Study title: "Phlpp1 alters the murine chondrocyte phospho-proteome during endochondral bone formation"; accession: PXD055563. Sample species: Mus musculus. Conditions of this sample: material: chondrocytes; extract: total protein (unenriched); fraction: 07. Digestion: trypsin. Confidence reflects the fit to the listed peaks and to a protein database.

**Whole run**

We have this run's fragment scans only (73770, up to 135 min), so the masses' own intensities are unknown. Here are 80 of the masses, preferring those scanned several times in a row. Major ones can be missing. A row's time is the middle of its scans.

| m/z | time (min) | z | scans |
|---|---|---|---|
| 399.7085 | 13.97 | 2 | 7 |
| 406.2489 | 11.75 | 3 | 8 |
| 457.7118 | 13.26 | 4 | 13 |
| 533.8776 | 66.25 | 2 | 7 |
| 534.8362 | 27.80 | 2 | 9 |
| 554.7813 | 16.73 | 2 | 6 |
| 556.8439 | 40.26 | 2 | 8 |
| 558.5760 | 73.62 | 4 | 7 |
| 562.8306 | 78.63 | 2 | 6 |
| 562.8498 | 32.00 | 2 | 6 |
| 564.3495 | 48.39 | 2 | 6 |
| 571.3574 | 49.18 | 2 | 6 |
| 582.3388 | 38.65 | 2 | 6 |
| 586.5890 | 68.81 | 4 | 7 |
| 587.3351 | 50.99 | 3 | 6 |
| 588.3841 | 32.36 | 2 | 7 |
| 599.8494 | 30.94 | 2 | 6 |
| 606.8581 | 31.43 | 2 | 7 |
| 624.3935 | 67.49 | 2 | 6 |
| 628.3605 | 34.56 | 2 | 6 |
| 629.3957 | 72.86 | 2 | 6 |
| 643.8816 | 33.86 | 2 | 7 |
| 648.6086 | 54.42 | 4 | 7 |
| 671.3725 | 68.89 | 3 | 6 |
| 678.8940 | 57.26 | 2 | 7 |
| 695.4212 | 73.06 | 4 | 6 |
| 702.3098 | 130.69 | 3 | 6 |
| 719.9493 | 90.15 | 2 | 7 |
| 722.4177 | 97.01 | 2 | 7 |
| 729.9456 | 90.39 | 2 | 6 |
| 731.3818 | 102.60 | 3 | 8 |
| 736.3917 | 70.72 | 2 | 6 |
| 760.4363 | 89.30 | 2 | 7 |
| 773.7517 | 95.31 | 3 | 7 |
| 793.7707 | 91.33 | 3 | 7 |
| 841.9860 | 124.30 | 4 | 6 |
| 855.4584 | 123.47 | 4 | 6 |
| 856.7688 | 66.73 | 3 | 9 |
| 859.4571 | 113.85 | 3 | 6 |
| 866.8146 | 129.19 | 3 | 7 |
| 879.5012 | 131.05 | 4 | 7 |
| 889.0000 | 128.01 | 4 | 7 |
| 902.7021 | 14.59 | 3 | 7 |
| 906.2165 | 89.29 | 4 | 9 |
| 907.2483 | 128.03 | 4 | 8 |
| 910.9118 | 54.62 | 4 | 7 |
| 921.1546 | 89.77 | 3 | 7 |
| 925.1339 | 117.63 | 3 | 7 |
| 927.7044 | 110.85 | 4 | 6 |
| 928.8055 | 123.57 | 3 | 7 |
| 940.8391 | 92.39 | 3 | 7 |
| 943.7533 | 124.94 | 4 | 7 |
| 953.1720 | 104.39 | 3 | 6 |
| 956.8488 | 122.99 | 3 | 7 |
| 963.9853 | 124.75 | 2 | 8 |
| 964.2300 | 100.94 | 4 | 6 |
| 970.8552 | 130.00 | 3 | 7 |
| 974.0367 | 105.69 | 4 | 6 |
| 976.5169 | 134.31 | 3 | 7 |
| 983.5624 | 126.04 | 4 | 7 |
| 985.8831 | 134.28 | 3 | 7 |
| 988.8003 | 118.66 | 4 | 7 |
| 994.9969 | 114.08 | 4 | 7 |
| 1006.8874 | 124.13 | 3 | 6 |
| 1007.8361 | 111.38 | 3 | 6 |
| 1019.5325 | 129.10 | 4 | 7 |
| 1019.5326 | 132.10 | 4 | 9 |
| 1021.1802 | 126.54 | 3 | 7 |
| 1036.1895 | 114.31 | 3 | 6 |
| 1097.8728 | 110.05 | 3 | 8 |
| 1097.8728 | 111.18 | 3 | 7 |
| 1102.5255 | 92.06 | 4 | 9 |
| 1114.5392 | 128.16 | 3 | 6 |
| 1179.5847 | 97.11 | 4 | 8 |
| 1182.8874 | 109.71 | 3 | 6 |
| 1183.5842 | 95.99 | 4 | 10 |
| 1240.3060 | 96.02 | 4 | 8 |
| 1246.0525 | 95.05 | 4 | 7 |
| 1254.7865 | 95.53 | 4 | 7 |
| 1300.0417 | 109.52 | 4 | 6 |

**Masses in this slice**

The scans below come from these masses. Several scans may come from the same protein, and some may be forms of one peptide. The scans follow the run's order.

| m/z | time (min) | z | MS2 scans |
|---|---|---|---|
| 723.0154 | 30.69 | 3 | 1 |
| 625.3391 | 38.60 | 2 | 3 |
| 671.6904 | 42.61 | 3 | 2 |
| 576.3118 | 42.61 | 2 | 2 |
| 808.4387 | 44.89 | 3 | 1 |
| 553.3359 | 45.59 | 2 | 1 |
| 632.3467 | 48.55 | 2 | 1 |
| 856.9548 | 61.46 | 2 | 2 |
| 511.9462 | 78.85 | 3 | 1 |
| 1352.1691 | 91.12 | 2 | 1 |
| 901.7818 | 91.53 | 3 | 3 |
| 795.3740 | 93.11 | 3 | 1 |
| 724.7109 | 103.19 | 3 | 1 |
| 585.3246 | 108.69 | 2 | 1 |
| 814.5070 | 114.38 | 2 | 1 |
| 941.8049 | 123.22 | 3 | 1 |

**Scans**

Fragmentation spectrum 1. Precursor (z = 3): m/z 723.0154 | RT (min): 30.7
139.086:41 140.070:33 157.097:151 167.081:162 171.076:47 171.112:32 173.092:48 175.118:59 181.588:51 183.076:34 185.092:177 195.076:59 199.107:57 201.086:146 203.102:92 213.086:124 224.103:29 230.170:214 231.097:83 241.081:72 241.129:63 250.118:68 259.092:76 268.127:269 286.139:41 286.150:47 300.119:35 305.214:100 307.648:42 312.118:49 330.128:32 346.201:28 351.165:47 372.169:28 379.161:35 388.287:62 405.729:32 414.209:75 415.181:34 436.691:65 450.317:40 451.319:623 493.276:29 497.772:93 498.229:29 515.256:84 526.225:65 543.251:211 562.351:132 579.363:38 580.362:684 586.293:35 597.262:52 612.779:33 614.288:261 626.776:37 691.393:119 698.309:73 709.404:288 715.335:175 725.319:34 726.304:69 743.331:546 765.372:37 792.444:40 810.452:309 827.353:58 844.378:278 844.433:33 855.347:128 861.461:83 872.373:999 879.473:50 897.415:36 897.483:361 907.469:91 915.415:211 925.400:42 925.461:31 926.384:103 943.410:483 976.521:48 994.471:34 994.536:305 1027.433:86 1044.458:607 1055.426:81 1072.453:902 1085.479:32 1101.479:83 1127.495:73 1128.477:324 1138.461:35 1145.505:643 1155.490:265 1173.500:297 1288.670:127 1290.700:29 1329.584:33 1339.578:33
Suggested sequence: REQEAEEAETPSTEEK(+304.21)
Posterior probability: 99%
Fragment assignments:
- 872.373: b7
- 1072.453: b9
- 580.362: y2
- 1145.505: a10
- 451.319: y1
- 1044.458: a9
- 743.331: b6
- 943.410: b8
- 897.483: y5
- 810.452: y4
- 994.536: y6
- 1173.500: b10
- 709.404: y3
- 844.378: a7
- 268.127: int TPS-H2O
- 1155.490: b10-H2O
- 614.288: b5
- 915.415: a8
- 543.251: b4
- 185.092: int PS
- 715.335: a6
- 167.081: int PS-H2O
- 157.097: int PS-CO
- 201.086: int EA
- 562.351: y2-H2O
- 855.347: b7-NH3
- 213.086: int ET-H2O
- 691.393: y3-H2O
- 926.384: b8-NH3
- 305.214: tag ion
- 497.772: y6++
- 203.102: int ET-CO
- 515.256: a4
- 231.097: int ET
- 1055.426: b9-NH3
- 259.092: int EE
- 414.209: b3
- 241.081: int EE-H2O
- 726.304: b6-NH3
- 436.691: b7++
- 526.225: b4-NH3
- 199.107: int TP
- 597.262: b5-NH3
- 879.473: y5-H2O
- 312.118: int EAE-H2O
- 173.092: int EA-CO
- 976.521: y6-H2O
- 286.150: b2
- 925.400: b8-H2O
- 307.648: b5++
- 286.139: int TPS
- 792.444: y4-H2O
- 626.776: b11-H2O++
- 586.293: a5
- 725.319: b6-H2O
- 183.076: int EA-H2O
- 415.181: int ETPS
- 1339.578: b12-H2O
- 405.729: y4++
- 330.128: int EAE
- 171.112: int TP-CO
- 372.169: b6++
- 346.201: y3-H2O++

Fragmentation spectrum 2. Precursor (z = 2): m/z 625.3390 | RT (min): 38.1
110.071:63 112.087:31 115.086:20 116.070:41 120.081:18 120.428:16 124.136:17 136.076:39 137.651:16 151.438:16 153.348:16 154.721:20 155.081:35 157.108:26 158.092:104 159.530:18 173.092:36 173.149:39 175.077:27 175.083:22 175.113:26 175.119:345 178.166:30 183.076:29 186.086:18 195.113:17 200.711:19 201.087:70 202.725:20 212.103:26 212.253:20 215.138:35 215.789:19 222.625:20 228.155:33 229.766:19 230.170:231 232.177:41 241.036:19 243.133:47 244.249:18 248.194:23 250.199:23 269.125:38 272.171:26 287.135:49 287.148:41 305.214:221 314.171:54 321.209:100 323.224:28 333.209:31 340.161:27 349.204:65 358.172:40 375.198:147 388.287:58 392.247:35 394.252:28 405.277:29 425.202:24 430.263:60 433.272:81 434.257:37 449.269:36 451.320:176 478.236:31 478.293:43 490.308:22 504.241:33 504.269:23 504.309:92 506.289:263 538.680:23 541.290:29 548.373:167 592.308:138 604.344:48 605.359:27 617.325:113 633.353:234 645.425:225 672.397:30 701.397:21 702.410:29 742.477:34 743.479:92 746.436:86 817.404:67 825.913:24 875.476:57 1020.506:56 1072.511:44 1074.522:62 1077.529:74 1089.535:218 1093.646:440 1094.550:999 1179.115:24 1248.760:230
Suggested sequence: (+304.21)-QAEIEAER
Posterior probability: 99%
Fragment assignments:
- 175.119: y1
- 633.353: b3
- 305.214: tag ion
- 375.198: y3
- 617.325: y5
- 158.092: y1-NH3
- 504.309: b2
- 746.436: b4
- 433.272: b1
- 817.404: y7
- 875.476: b5
- 314.171: int AEI
- 287.135: y2-NH3
- 358.172: y3-NH3
- 504.241: y4
- 112.087: R-NH3 immonium
- 405.277: a1
- 605.359: a3
- 157.108: y1-H2O

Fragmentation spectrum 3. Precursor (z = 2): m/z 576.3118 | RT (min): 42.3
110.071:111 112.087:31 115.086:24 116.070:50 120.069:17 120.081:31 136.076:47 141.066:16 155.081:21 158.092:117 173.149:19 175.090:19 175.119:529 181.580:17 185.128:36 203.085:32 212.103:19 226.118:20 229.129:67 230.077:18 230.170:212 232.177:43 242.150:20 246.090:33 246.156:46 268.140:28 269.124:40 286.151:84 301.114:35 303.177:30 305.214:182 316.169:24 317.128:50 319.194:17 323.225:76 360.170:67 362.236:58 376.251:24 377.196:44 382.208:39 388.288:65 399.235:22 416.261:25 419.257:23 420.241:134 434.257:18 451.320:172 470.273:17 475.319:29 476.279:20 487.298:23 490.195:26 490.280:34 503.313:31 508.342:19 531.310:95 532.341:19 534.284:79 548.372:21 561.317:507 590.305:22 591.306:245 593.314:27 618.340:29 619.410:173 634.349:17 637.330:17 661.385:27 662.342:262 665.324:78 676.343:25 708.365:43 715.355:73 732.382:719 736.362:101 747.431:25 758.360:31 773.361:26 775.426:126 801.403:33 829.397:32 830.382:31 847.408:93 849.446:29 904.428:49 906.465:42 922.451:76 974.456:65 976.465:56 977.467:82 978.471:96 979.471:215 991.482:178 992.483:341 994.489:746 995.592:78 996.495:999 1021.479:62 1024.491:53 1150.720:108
Suggested sequence: (+304.21)-GNDAIMAR
Posterior probability: 99%
Fragment assignments:
- 175.119: y1
- 561.317: y5
- 662.342: b4
- 591.306: b3
- 305.214: tag ion
- 775.426: b5
- 158.092: y1-NH3
- 229.129: y2-NH3
- 360.170: y3-NH3
- 362.236: b1
- 246.156: y2
- 377.196: y3
- 906.465: b6
- 301.114: int NDA
- 490.280: y4
- 112.087: R-NH3 immonium
- 773.361: y7-NH3
- 747.431: a5
- 676.343: y6
- 316.169: int AIM
- 476.279: b2
- 634.349: a4
Further peaks fit a co-eluting peptide: (+304.21)-DNMALQR (2+), giving y2 303.177, y3 416.261, y4 487.298, b2 534.284, y5 618.340, b3 665.324, y6 732.382, b4 736.362, b5 849.446

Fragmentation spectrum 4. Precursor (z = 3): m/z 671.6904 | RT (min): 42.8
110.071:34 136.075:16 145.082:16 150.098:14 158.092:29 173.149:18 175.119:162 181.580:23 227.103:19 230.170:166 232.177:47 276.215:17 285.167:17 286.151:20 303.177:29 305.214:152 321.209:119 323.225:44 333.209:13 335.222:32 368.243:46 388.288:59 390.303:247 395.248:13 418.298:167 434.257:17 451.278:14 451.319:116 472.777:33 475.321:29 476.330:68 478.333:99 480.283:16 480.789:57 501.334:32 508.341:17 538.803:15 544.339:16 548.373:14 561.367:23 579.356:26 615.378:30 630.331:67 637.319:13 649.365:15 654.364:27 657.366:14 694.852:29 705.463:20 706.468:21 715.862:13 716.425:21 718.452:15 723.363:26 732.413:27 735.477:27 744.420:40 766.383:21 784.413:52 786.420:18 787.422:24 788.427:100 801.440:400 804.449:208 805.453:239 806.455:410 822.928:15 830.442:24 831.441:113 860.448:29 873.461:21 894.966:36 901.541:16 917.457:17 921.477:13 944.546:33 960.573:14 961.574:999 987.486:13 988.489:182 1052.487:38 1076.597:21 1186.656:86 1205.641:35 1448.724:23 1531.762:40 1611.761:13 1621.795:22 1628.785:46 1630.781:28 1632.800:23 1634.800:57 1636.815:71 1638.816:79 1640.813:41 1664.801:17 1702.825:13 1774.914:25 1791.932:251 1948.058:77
Suggested sequence: (+304.21)-IM(+15.99)NEEDPEK(+304.21)QR
Posterior probability: 99%
Fragment assignments:
- 961.574: y5
- 390.303: a1
- 988.489: b6-CH4SO
- 418.298: b1
- 175.119: y1
- 305.214: tag ion
- 368.243: y3++
- 1531.762: y10-CH4SO
- 744.420: b4-CH4SO
- 1052.487: b6
- 1205.641: y7
- 944.546: y5-NH3
- 472.777: y5-NH3++
- 501.334: b2-CH4SO
- 615.378: b3-CH4SO
- 303.177: y2
- 158.092: y1-NH3
- 735.477: y3
- 1448.724: y9
- 1076.597: y6
- 873.461: b5-CH4SO
- 286.151: y2-NH3
- 285.167: y2-H2O
- 718.452: y3-NH3
- 538.803: y6++
- 715.862: y9-H2O++

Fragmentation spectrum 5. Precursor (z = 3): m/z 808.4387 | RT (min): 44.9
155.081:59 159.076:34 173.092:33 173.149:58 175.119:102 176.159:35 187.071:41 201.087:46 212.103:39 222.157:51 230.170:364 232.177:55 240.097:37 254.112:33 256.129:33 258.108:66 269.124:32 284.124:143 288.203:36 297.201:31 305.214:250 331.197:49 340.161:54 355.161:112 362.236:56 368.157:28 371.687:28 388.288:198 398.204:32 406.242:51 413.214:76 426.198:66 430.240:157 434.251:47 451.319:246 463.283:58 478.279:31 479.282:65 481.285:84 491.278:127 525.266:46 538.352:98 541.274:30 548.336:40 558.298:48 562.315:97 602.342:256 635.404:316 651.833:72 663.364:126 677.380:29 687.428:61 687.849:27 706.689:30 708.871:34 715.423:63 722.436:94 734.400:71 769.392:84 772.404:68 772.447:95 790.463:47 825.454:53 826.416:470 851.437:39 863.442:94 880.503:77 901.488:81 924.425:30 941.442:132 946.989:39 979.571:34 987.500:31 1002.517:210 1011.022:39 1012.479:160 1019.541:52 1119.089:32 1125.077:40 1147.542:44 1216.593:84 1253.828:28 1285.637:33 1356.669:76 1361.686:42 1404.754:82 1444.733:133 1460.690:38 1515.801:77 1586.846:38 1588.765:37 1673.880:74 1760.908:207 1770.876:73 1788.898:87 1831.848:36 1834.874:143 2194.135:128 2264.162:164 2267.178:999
Suggested sequence: (+304.21)-GEATAERPGEAAVASSPSK(+304.21)
Posterior probability: 99%
Fragment assignments:
- 635.404: y3
- 305.214: tag ion
- 451.319: y1
- 1002.517: b7-NH3
- 1760.908: a16
- 284.124: int PGE
- 1444.733: b12
- 491.278: b2
- 663.364: b4
- 355.161: int PGEA
- 538.352: y2
- 562.315: b3
- 863.442: b6
- 722.436: y4
- 1788.898: b16
- 481.285: y7-H2O++
- 1404.754: y12
- 880.503: y6
- 1356.669: b11-NH3
- 651.833: b10++
- 734.400: b5
- 772.404: b13++
- 426.198: int PGEAA
- 258.108: int GEA
- 463.283: a2
- 362.236: b1
- 1019.541: b7
- 525.266: int PGEAAV
- 851.437: b15++
- 240.097: int GEA-H2O
- 979.571: y7
- 1285.637: b10-NH3

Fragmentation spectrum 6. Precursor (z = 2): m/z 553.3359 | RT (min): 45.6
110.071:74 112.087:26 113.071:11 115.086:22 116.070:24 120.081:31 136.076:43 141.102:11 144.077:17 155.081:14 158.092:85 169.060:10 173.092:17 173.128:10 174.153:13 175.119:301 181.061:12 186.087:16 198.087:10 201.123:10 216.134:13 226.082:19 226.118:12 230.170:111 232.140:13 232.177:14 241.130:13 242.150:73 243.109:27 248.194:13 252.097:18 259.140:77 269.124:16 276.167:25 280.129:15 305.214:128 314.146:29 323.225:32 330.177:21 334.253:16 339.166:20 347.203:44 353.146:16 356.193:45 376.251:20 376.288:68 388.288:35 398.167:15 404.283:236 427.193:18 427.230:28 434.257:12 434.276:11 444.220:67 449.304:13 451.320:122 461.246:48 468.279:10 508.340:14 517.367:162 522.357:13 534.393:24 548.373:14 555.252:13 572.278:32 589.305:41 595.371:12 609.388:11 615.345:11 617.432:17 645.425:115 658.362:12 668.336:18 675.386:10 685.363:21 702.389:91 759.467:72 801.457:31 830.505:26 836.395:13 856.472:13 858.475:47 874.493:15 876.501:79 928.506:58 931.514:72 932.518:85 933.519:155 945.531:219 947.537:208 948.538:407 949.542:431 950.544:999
Suggested sequence: (+304.21)-VLQNATR
Posterior probability: 99%
Fragment assignments:
- 175.119: y1
- 404.283: b1
- 517.367: b2
- 305.214: tag ion
- 645.425: b3
- 702.389: y6
- 158.092: y1-NH3
- 259.140: y2-NH3
- 759.467: b4
- 376.288: a1
- 444.220: y4-NH3
- 461.246: y4
- 356.193: int LQN
- 347.203: y3
- 589.305: y5
- 572.278: y5-NH3
- 314.146: int QNA
- 427.230: int LQNA
- 112.087: R-NH3 immonium
- 830.505: b5
- 276.167: y2
- 330.177: y3-NH3
- 685.363: y6-NH3
- 617.432: a3

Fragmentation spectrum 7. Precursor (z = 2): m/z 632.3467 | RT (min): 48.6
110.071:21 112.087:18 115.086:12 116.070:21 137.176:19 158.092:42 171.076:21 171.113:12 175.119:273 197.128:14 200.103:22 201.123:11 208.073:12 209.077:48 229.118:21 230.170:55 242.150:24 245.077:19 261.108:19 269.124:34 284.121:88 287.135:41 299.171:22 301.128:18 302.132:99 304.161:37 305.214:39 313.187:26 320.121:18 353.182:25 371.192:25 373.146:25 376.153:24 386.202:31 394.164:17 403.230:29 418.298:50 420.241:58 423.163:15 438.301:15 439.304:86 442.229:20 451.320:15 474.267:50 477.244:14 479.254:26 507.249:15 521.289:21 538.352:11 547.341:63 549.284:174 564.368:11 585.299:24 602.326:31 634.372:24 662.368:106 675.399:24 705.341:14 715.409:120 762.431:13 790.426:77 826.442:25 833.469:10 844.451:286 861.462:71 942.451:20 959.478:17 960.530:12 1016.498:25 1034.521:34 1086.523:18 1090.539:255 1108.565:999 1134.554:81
Suggested sequence: (+304.21)-DEIQAVER
Posterior probability: 99%
Fragment assignments:
- 844.451: y7
- 175.119: y1
- 549.284: b2
- 715.409: y6
- 662.368: b3
- 790.426: b4
- 861.462: b5
- 420.241: b1
- 474.267: y4
- 158.092: y1-NH3
- 287.135: y2-NH3
- 305.214: tag ion
- 304.161: y2
- 602.326: y5
- 386.202: y3-NH3
- 403.230: y3
- 313.187: int IQA
- 353.182: int EIQ-H2O
- 826.442: y7-H2O
- 371.192: int EIQ
- 634.372: a3
- 585.299: y5-NH3
- 299.171: int QAV
- 521.289: a2
- 442.229: int EIQA
- 112.087: R-NH3 immonium
- 762.431: a4
- 960.530: b6
- 833.469: a5

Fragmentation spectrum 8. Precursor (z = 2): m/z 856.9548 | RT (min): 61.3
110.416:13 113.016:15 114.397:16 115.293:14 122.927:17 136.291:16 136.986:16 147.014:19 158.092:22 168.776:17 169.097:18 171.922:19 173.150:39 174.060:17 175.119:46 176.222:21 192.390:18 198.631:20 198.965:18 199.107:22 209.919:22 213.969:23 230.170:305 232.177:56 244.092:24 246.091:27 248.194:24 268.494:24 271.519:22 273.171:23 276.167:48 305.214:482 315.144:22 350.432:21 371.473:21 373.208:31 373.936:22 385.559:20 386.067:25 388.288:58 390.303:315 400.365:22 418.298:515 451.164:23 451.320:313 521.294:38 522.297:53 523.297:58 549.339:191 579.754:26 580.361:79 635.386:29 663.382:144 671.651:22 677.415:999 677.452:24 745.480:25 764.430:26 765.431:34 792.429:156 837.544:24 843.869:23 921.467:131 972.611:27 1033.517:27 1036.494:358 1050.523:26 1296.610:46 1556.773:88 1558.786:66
Suggested sequence: (+304.21)-IMNEEDPEK(+304.21)
Posterior probability: 99%
Fragment assignments:
- 677.415: y3
- 418.298: b1
- 305.214: tag ion
- 1036.494: b6
- 390.303: a1
- 451.320: y1
- 549.339: b2
- 792.429: b4
- 663.382: b3
- 921.467: b5
- 580.361: y2
- 635.386: a3
- 246.091: int MN
- 764.430: a4
- 1050.523: y6
- 244.092: int NE

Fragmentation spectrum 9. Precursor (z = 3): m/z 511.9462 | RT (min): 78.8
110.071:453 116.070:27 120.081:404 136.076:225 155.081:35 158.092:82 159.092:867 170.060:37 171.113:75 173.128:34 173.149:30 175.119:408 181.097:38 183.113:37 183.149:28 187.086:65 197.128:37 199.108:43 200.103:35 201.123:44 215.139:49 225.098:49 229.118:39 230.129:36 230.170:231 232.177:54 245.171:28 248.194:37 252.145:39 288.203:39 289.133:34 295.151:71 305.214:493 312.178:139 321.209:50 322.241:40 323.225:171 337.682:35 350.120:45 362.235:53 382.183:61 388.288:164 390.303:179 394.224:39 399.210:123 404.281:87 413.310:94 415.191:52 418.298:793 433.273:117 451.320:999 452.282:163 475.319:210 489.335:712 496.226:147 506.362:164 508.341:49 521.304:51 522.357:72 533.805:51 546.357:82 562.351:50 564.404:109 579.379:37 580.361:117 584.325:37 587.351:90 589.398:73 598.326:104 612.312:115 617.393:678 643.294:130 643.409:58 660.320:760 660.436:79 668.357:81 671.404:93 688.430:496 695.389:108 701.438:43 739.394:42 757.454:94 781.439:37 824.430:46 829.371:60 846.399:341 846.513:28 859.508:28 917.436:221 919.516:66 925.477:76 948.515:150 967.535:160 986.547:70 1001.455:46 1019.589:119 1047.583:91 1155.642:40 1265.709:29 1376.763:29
Suggested sequence: (+304.21)-LAQAWFNSHR
Posterior probability: 99%
Fragment assignments:
- 159.092: W immonium
- 418.298: b1
- 660.320: y5
- 489.335: b2
- 617.393: b3
- 688.430: b4
- 305.214: tag ion
- 110.071: H immonium
- 175.119: y1
- 120.081: F immonium
- 846.399: y6
- 917.436: y7
- 390.303: a1
- 496.226: y4-NH3
- 312.178: y2
- 643.294: y5-NH3
- 399.210: y3
- 671.404: b4-NH3
- 158.092: y1-NH3
- 660.436: a4
- 589.398: a3
- 295.151: y2-NH3
- 382.183: y3-NH3
- 829.371: y6-NH3
- 415.191: y6-NH3++
- 225.098: int SH
- 200.103: int AQ

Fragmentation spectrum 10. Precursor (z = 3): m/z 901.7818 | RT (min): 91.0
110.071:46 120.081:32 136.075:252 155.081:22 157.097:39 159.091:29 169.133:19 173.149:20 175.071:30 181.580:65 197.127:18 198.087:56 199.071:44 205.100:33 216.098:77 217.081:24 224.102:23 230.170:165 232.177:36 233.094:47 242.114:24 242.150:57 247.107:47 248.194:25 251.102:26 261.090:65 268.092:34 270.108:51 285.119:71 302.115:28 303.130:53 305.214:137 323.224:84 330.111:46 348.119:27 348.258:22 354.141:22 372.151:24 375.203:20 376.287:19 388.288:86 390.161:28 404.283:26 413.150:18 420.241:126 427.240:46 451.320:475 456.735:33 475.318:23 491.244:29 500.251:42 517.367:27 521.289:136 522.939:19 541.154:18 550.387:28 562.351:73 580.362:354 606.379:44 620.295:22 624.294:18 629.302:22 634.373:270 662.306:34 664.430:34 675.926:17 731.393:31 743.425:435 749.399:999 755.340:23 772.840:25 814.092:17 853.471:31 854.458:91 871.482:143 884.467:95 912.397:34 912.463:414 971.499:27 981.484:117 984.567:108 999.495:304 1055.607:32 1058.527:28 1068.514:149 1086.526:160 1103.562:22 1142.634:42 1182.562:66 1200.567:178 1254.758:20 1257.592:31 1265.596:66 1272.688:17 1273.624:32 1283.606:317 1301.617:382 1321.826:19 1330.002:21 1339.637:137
Suggested sequence: (+304.21)-DTLDYSSNTMESALQYEK(+304.21)
Posterior probability: 99%
Fragment assignments:
- 749.399: b4
- 451.320: y1
- 743.425: y3
- 912.463: b5
- 1301.617: b9
- 580.362: y2
- 1283.606: b9-H2O
- 999.495: b6
- 634.373: b3
- 136.075: Y immonium
- 1200.567: b8
- 1086.526: b7
- 1068.514: b7-H2O
- 871.482: y4
- 305.214: tag ion
- 521.289: b2
- 420.241: b1
- 981.484: b6-H2O
- 984.567: y5
- 884.467: a5
- 854.458: y4-NH3
- 216.098: int NT
- 562.351: y2-H2O
- 285.119: int SNT-H2O
- 1182.562: b8-H2O
- 261.090: int ME
- 242.150: int LQ
- 198.087: int NT-H2O
- 303.130: int SNT
- 233.094: int TM
- 427.240: y4-H2O++
- 199.071: int ES-H2O
- 606.379: a3
- 1142.634: y7
- 205.100: int TM-CO
- 1273.624: a9
- 1055.607: y6
- 731.393: b4-H2O
- 853.471: y4-H2O
- 175.071: int SS
- 390.161: int SSNT
- 1058.527: a7
- 971.499: a6
- 251.102: int YS
- 217.081: int ES

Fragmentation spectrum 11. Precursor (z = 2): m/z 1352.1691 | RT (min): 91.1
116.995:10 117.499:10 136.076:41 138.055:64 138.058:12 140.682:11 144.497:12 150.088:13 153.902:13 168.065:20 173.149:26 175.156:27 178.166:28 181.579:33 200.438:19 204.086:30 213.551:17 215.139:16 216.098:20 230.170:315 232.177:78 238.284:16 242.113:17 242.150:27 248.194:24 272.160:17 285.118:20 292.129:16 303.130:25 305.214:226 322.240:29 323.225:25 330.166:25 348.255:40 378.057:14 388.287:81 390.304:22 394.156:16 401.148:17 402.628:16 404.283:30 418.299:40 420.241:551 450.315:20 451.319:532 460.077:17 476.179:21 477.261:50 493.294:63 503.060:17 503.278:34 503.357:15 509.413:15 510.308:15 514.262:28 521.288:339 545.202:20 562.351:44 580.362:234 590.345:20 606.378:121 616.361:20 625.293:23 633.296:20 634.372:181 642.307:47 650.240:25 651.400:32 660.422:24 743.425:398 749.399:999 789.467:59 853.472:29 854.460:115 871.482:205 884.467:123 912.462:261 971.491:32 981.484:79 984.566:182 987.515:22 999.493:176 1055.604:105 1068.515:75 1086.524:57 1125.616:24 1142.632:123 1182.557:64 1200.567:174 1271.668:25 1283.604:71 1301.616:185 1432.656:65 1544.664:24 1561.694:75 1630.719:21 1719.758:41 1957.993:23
The same neutral mass as scan 10, at another charge and at about the same time. The peaks in common include that scan's b9, y1, y2, y3, y4, y5, y6 and y7.
Suggested sequence: (+304.21)-DTLDYSSNTMESALQYEK(+304.21)
Posterior probability: 99%
Fragment assignments:
- 749.399: b4
- 420.241: b1
- 451.319: y1
- 743.425: y3
- 521.288: b2
- 912.462: b5
- 580.362: y2
- 305.214: tag ion
- 871.482: y4
- 1301.616: b9
- 984.566: y5
- 634.372: b3
- 999.493: b6
- 1200.567: b8
- 884.467: a5
- 1142.632: y7
- 606.378: a3
- 854.460: y4-NH3
- 1055.604: y6
- 981.484: b6-H2O
- 1068.515: b7-H2O
- 1561.694: b11
- 1283.604: b9-H2O
- 1432.656: b10
- 1182.557: b8-H2O
- 493.294: a2
- 1086.524: b7
- 562.351: y2-H2O
- 136.076: Y immonium
- 1719.758: b13
- 503.278: b2-H2O
- 853.472: y4-H2O
- 242.150: int LQ
- 303.130: int SNT
- 330.166: int TLD
- 1271.668: y8
- 1544.664: b11-NH3
- 1125.616: y7-NH3
- 1630.719: b12-H2O
- 476.179: int NTME
- 285.118: int SNT-H2O
- 616.361: b3-H2O
- 216.098: int NT
- 272.160: int SAL
- 215.139: int TL
- 292.129: int QY

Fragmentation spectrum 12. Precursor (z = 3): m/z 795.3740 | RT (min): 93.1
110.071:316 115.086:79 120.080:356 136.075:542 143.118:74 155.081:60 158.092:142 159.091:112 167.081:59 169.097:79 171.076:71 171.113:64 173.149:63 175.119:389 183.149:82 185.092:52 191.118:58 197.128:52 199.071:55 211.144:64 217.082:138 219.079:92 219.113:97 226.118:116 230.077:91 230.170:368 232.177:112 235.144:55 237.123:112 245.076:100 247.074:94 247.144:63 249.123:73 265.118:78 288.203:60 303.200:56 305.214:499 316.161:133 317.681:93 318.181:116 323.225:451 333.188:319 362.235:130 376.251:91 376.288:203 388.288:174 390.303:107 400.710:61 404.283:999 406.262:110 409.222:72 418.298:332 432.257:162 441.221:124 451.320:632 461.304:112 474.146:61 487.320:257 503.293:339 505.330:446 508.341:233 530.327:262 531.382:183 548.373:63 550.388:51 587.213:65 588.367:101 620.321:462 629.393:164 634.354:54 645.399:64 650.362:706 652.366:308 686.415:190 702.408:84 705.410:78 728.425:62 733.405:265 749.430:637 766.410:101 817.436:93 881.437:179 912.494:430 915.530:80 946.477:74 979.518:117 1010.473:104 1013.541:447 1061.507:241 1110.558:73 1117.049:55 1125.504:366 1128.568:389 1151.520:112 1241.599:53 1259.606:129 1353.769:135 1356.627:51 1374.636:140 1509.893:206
Suggested sequence: (+304.21)-VTM(+15.99)NDEDMDTYVFAVGTR
Posterior probability: 99%
Fragment assignments:
- 404.283: b1
- 650.362: y6
- 749.430: y7
- 136.075: Y immonium
- 305.214: tag ion
- 1013.541: y9
- 505.330: b2
- 912.494: y8
- 1128.568: y10
- 175.119: y1
- 1125.504: b7
- 120.080: F immonium
- 503.293: y5
- 333.188: y3
- 652.366: b3
- 487.320: b2-H2O
- 1061.507: b7-CH4SO
- 376.288: a1
- 881.437: b5
- 432.257: y4
- 158.092: y1-NH3
- 1374.636: y12
- 217.082: int DT
- 316.161: y3-NH3
- 1259.606: y11
- 318.181: int VFA
- 237.123: int TY-CO
- 1010.473: b6
- 588.367: b3-CH4SO
- 766.410: b4
- 245.076: int DE
- 219.113: int FA
- 247.074: int DM
- 817.436: b5-CH4SO
- 219.079: int DM-CO
- 230.077: int ND
- 702.408: b4-CH4SO
- 265.118: int TY
- 143.118: int AV-CO
- 946.477: b6-CH4SO
- 1110.558: y10-H2O
- 171.113: int AV
- 247.144: int VF
- 474.146: int NDED
- 191.118: int FA-CO
- 199.071: int DT-H2O
- 634.354: b3-H2O
- 1241.599: y11-H2O
- 1356.627: y12-H2O

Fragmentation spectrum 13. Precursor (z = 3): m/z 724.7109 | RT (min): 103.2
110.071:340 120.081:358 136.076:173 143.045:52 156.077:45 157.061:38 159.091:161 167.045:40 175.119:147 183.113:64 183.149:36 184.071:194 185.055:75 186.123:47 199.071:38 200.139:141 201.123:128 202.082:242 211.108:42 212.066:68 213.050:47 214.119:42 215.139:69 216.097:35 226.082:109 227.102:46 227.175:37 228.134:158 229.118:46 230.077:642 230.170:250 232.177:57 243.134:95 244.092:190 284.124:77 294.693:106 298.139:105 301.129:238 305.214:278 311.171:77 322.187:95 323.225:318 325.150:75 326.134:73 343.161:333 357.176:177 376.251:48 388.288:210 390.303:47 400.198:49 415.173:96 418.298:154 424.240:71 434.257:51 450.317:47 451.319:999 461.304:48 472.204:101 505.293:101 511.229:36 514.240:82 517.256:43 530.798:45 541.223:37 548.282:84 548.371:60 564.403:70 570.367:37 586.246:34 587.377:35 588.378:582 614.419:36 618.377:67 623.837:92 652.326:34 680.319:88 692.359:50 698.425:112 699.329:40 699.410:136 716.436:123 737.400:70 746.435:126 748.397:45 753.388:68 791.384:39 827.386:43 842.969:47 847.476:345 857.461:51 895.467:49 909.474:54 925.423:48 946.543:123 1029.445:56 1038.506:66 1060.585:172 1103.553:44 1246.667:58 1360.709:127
Suggested sequence: NDIENILNWNVMQHK(+304.21)
Posterior probability: 99%
Fragment assignments:
- 451.319: y1
- 230.077: b2
- 588.378: y2
- 847.476: y4
- 110.071: H immonium
- 343.161: b3
- 305.214: tag ion
- 202.082: a2
- 301.129: int NW
- 244.092: int EN
- 357.176: int IEN
- 1060.585: y6
- 159.091: W immonium
- 228.134: int NI
- 200.139: int NI-CO
- 699.410: y3-NH3
- 201.123: int DI-CO
- 1360.709: y8
- 716.436: y3
- 946.543: y5
- 698.425: y3-H2O
- 226.082: int EN-H2O
- 294.693: y2++
- 472.204: b4
- 415.173: int NWN
- 243.134: int IE
- 623.837: y7++
- 514.240: int NWNV
- 325.150: b3-H2O
- 326.134: b3-NH3
- 424.240: y4++
- 737.400: y9++
- 215.139: int IE-CO
- 212.066: b2-H2O
- 1246.667: y7
- 400.198: int WNV
- 213.050: b2-NH3
- 186.123: int NV-CO
- 229.118: int DI
- 530.798: y6++
- 214.119: int NV
- 699.329: b6
- 227.175: int IL
- 570.367: y2-H2O
- 216.097: int EN-CO
- 586.246: b5

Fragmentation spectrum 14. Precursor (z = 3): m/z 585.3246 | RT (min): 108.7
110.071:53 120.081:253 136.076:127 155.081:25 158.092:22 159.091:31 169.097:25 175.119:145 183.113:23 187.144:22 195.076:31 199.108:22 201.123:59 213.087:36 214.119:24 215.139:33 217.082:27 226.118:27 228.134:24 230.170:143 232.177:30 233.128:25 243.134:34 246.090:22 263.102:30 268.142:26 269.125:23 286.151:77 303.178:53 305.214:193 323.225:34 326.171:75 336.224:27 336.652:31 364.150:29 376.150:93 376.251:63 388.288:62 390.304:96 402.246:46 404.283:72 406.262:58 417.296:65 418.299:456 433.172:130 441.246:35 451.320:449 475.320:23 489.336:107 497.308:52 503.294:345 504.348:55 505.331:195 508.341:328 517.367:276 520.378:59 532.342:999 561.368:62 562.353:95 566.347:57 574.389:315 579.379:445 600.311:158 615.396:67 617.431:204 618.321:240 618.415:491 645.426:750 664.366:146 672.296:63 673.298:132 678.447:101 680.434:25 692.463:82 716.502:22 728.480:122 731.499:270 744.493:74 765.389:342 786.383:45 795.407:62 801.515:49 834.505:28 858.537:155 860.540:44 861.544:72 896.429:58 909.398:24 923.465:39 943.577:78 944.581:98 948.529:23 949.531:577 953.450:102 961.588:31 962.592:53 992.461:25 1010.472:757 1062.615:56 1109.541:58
Suggested sequence: (+304.21)-LNLVGGMFDTVQR
Posterior probability: 99%
Fragment assignments:
- 532.342: b2
- 1010.472: y9
- 645.426: b3
- 418.299: b1
- 503.294: y4
- 765.389: y6
- 120.081: F immonium
- 618.321: y5
- 617.431: a3
- 305.214: tag ion
- 600.311: y5-H2O
- 858.537: b6
- 175.119: y1
- 953.450: y8
- 390.304: a1
- 286.151: y2-NH3
- 744.493: b4
- 201.123: int TV
- 896.429: y7
- 1109.541: y10
- 504.348: a2
- 303.178: y2
- 801.515: b5
- 402.246: y3
- 263.102: int FD
- 364.150: int FDT
- 217.082: int DT
- 992.461: y9-H2O
- 228.134: int NL
- 214.119: int VGG
- 183.113: int TV-H2O
- 158.092: y1-NH3
- 716.502: a4
- 246.090: int GGM
Further peaks fit a co-eluting peptide: (+304.21)-LVGPYDILAGK(+304.21) (3+), giving y1 451.320, y2 508.341, b2 517.367, b3 574.389, y3 579.379, y4 692.463, b5 834.505, b6 949.531, b7 1062.615

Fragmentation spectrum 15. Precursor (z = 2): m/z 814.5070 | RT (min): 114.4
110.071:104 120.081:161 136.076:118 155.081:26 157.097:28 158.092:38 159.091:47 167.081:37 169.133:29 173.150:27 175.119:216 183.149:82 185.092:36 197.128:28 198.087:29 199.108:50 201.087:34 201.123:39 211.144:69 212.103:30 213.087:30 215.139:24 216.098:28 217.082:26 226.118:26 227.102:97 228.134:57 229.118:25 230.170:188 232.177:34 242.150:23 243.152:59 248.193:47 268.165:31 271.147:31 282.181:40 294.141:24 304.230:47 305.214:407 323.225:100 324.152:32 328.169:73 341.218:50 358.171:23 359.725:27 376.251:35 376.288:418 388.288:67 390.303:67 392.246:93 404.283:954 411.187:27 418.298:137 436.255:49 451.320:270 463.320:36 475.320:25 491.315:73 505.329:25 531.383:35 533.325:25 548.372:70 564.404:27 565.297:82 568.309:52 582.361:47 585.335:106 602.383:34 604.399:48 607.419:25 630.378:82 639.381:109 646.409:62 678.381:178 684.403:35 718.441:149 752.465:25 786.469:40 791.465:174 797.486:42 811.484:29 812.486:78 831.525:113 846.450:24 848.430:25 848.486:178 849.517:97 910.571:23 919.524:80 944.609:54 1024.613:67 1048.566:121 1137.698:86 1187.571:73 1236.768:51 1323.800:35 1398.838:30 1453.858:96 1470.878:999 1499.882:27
Suggested sequence: (+304.21)-SVINIIVPLAER
Posterior probability: 90%
Fragment assignments:
- 305.214: tag ion
- 175.119: y1
- 718.441: b4
- 831.525: b5
- 585.335: y5
- 392.246: b1
- 1137.698: y10
- 491.315: b2
- 1024.613: y9
- 944.609: b6
- 568.309: y5-NH3
- 1236.768: y11
- 604.399: b3
- 797.486: y7
- 158.092: y1-NH3
- 463.320: a2
- 684.403: y6
- 358.171: y3-NH3
- 910.571: y8

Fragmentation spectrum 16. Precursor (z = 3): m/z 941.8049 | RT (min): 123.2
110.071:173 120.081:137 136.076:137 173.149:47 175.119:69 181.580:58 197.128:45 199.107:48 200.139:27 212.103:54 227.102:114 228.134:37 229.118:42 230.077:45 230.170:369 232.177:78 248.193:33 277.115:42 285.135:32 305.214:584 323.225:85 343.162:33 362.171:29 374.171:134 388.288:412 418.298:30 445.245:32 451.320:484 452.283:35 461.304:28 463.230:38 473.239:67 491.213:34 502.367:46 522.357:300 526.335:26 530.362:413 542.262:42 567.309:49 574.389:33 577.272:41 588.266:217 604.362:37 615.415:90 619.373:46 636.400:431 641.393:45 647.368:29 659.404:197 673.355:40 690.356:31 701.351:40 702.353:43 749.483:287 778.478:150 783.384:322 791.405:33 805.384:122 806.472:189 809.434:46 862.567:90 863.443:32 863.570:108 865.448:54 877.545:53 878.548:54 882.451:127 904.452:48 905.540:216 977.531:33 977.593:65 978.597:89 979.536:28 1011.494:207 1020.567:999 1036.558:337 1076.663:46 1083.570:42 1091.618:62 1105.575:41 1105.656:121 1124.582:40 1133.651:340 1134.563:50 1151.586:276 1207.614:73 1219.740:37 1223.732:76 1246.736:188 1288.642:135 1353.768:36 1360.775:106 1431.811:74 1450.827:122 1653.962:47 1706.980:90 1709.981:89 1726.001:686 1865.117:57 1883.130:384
Suggested sequence: (+304.21)-FDTDVELTYFHN(+0.98)GGILNYMIR
Posterior probability: 70%
Fragment assignments:
- 305.214: tag ion
- 1036.558: y9
- 783.384: b4
- 1151.586: y10
- 1011.494: b6
- 110.071: H immonium
- 120.081: F immonium
- 136.076: Y immonium
- 1288.642: y11
- 882.451: b5
- 1207.614: b8-H2O
- 175.119: y1
- 1134.563: y10-NH3
- 567.309: b2
- 809.434: y6
- 1124.582: b7
- 452.283: b1
- 979.536: y8

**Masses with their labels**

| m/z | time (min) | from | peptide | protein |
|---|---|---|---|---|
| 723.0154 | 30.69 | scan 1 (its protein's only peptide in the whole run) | REQEAEEAETPSTEEK(+304.21) | Dcps (rests on one peptide) |
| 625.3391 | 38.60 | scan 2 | (+304.21)-QAEIEAER | Med12 (or a close relative) |
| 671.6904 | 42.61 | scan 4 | (+304.21)-IM(+15.99)NEEDPEK(+304.21)QR | Ccdc47 |
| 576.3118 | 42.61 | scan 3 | (+304.21)-GNDAIMAR | Aco1 |
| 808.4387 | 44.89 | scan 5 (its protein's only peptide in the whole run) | (+304.21)-GEATAERPGEAAVASSPSK(+304.21) | Marcks (rests on one peptide) |
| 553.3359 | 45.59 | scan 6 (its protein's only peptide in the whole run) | (+304.21)-VLQNATR | Elmod2 (rests on one peptide) |
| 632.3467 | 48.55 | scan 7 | (+304.21)-DEIQAVER | Aco1 |
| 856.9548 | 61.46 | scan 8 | (+304.21)-IMNEEDPEK(+304.21) | Ccdc47 |
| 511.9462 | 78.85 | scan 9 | (+304.21)-LAQAWFNSHR | Ccdc47 |
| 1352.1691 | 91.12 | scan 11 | (+304.21)-DTLDYSSNTMESALQYEK(+304.21) | Cars1 |
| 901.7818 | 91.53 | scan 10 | (+304.21)-DTLDYSSNTMESALQYEK(+304.21) | Cars1 |
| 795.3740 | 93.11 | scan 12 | (+304.21)-VTM(+15.99)NDEDMDTYVFAVGTR | Ccdc47 |
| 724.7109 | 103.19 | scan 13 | NDIENILNWNVMQHK(+304.21) | Aco1 |
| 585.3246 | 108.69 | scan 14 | (+304.21)-LNLVGGMFDTVQR | Med12 (or a close relative) |
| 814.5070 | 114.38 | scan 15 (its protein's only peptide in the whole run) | (+304.21)-SVINIIVPLAER | Csgalnact2 (rests on one peptide) |
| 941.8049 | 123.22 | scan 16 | (+304.21)-FDTDVELTYFHN(+0.98)GGILNYMIR (uncertain) | Aco1, if the peptide is right |

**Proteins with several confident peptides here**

- Scans 2 and 14: 2 peptides of Mediator of RNA polymerase II transcription subunit 12 (Med12, A2AGH6). These scans cover residues 534-541 and 1538-1550 of its 2190 residues. Each could also come from a close relative.
- Scans 3, 7 and 13: 3 peptides of Cytoplasmic aconitate hydratase (Aco1, P28271). These scans cover residues 58-72, 594-601 and 714-721 of its 889 residues. Scan 16 may belong here too.
- Scans 4, 8, 9 and 12: 4 peptides of PAT complex subunit CCDC47 (Ccdc47, Q9D024). These scans cover residues 163-172, 249-266 and 444-454 of its 483 residues.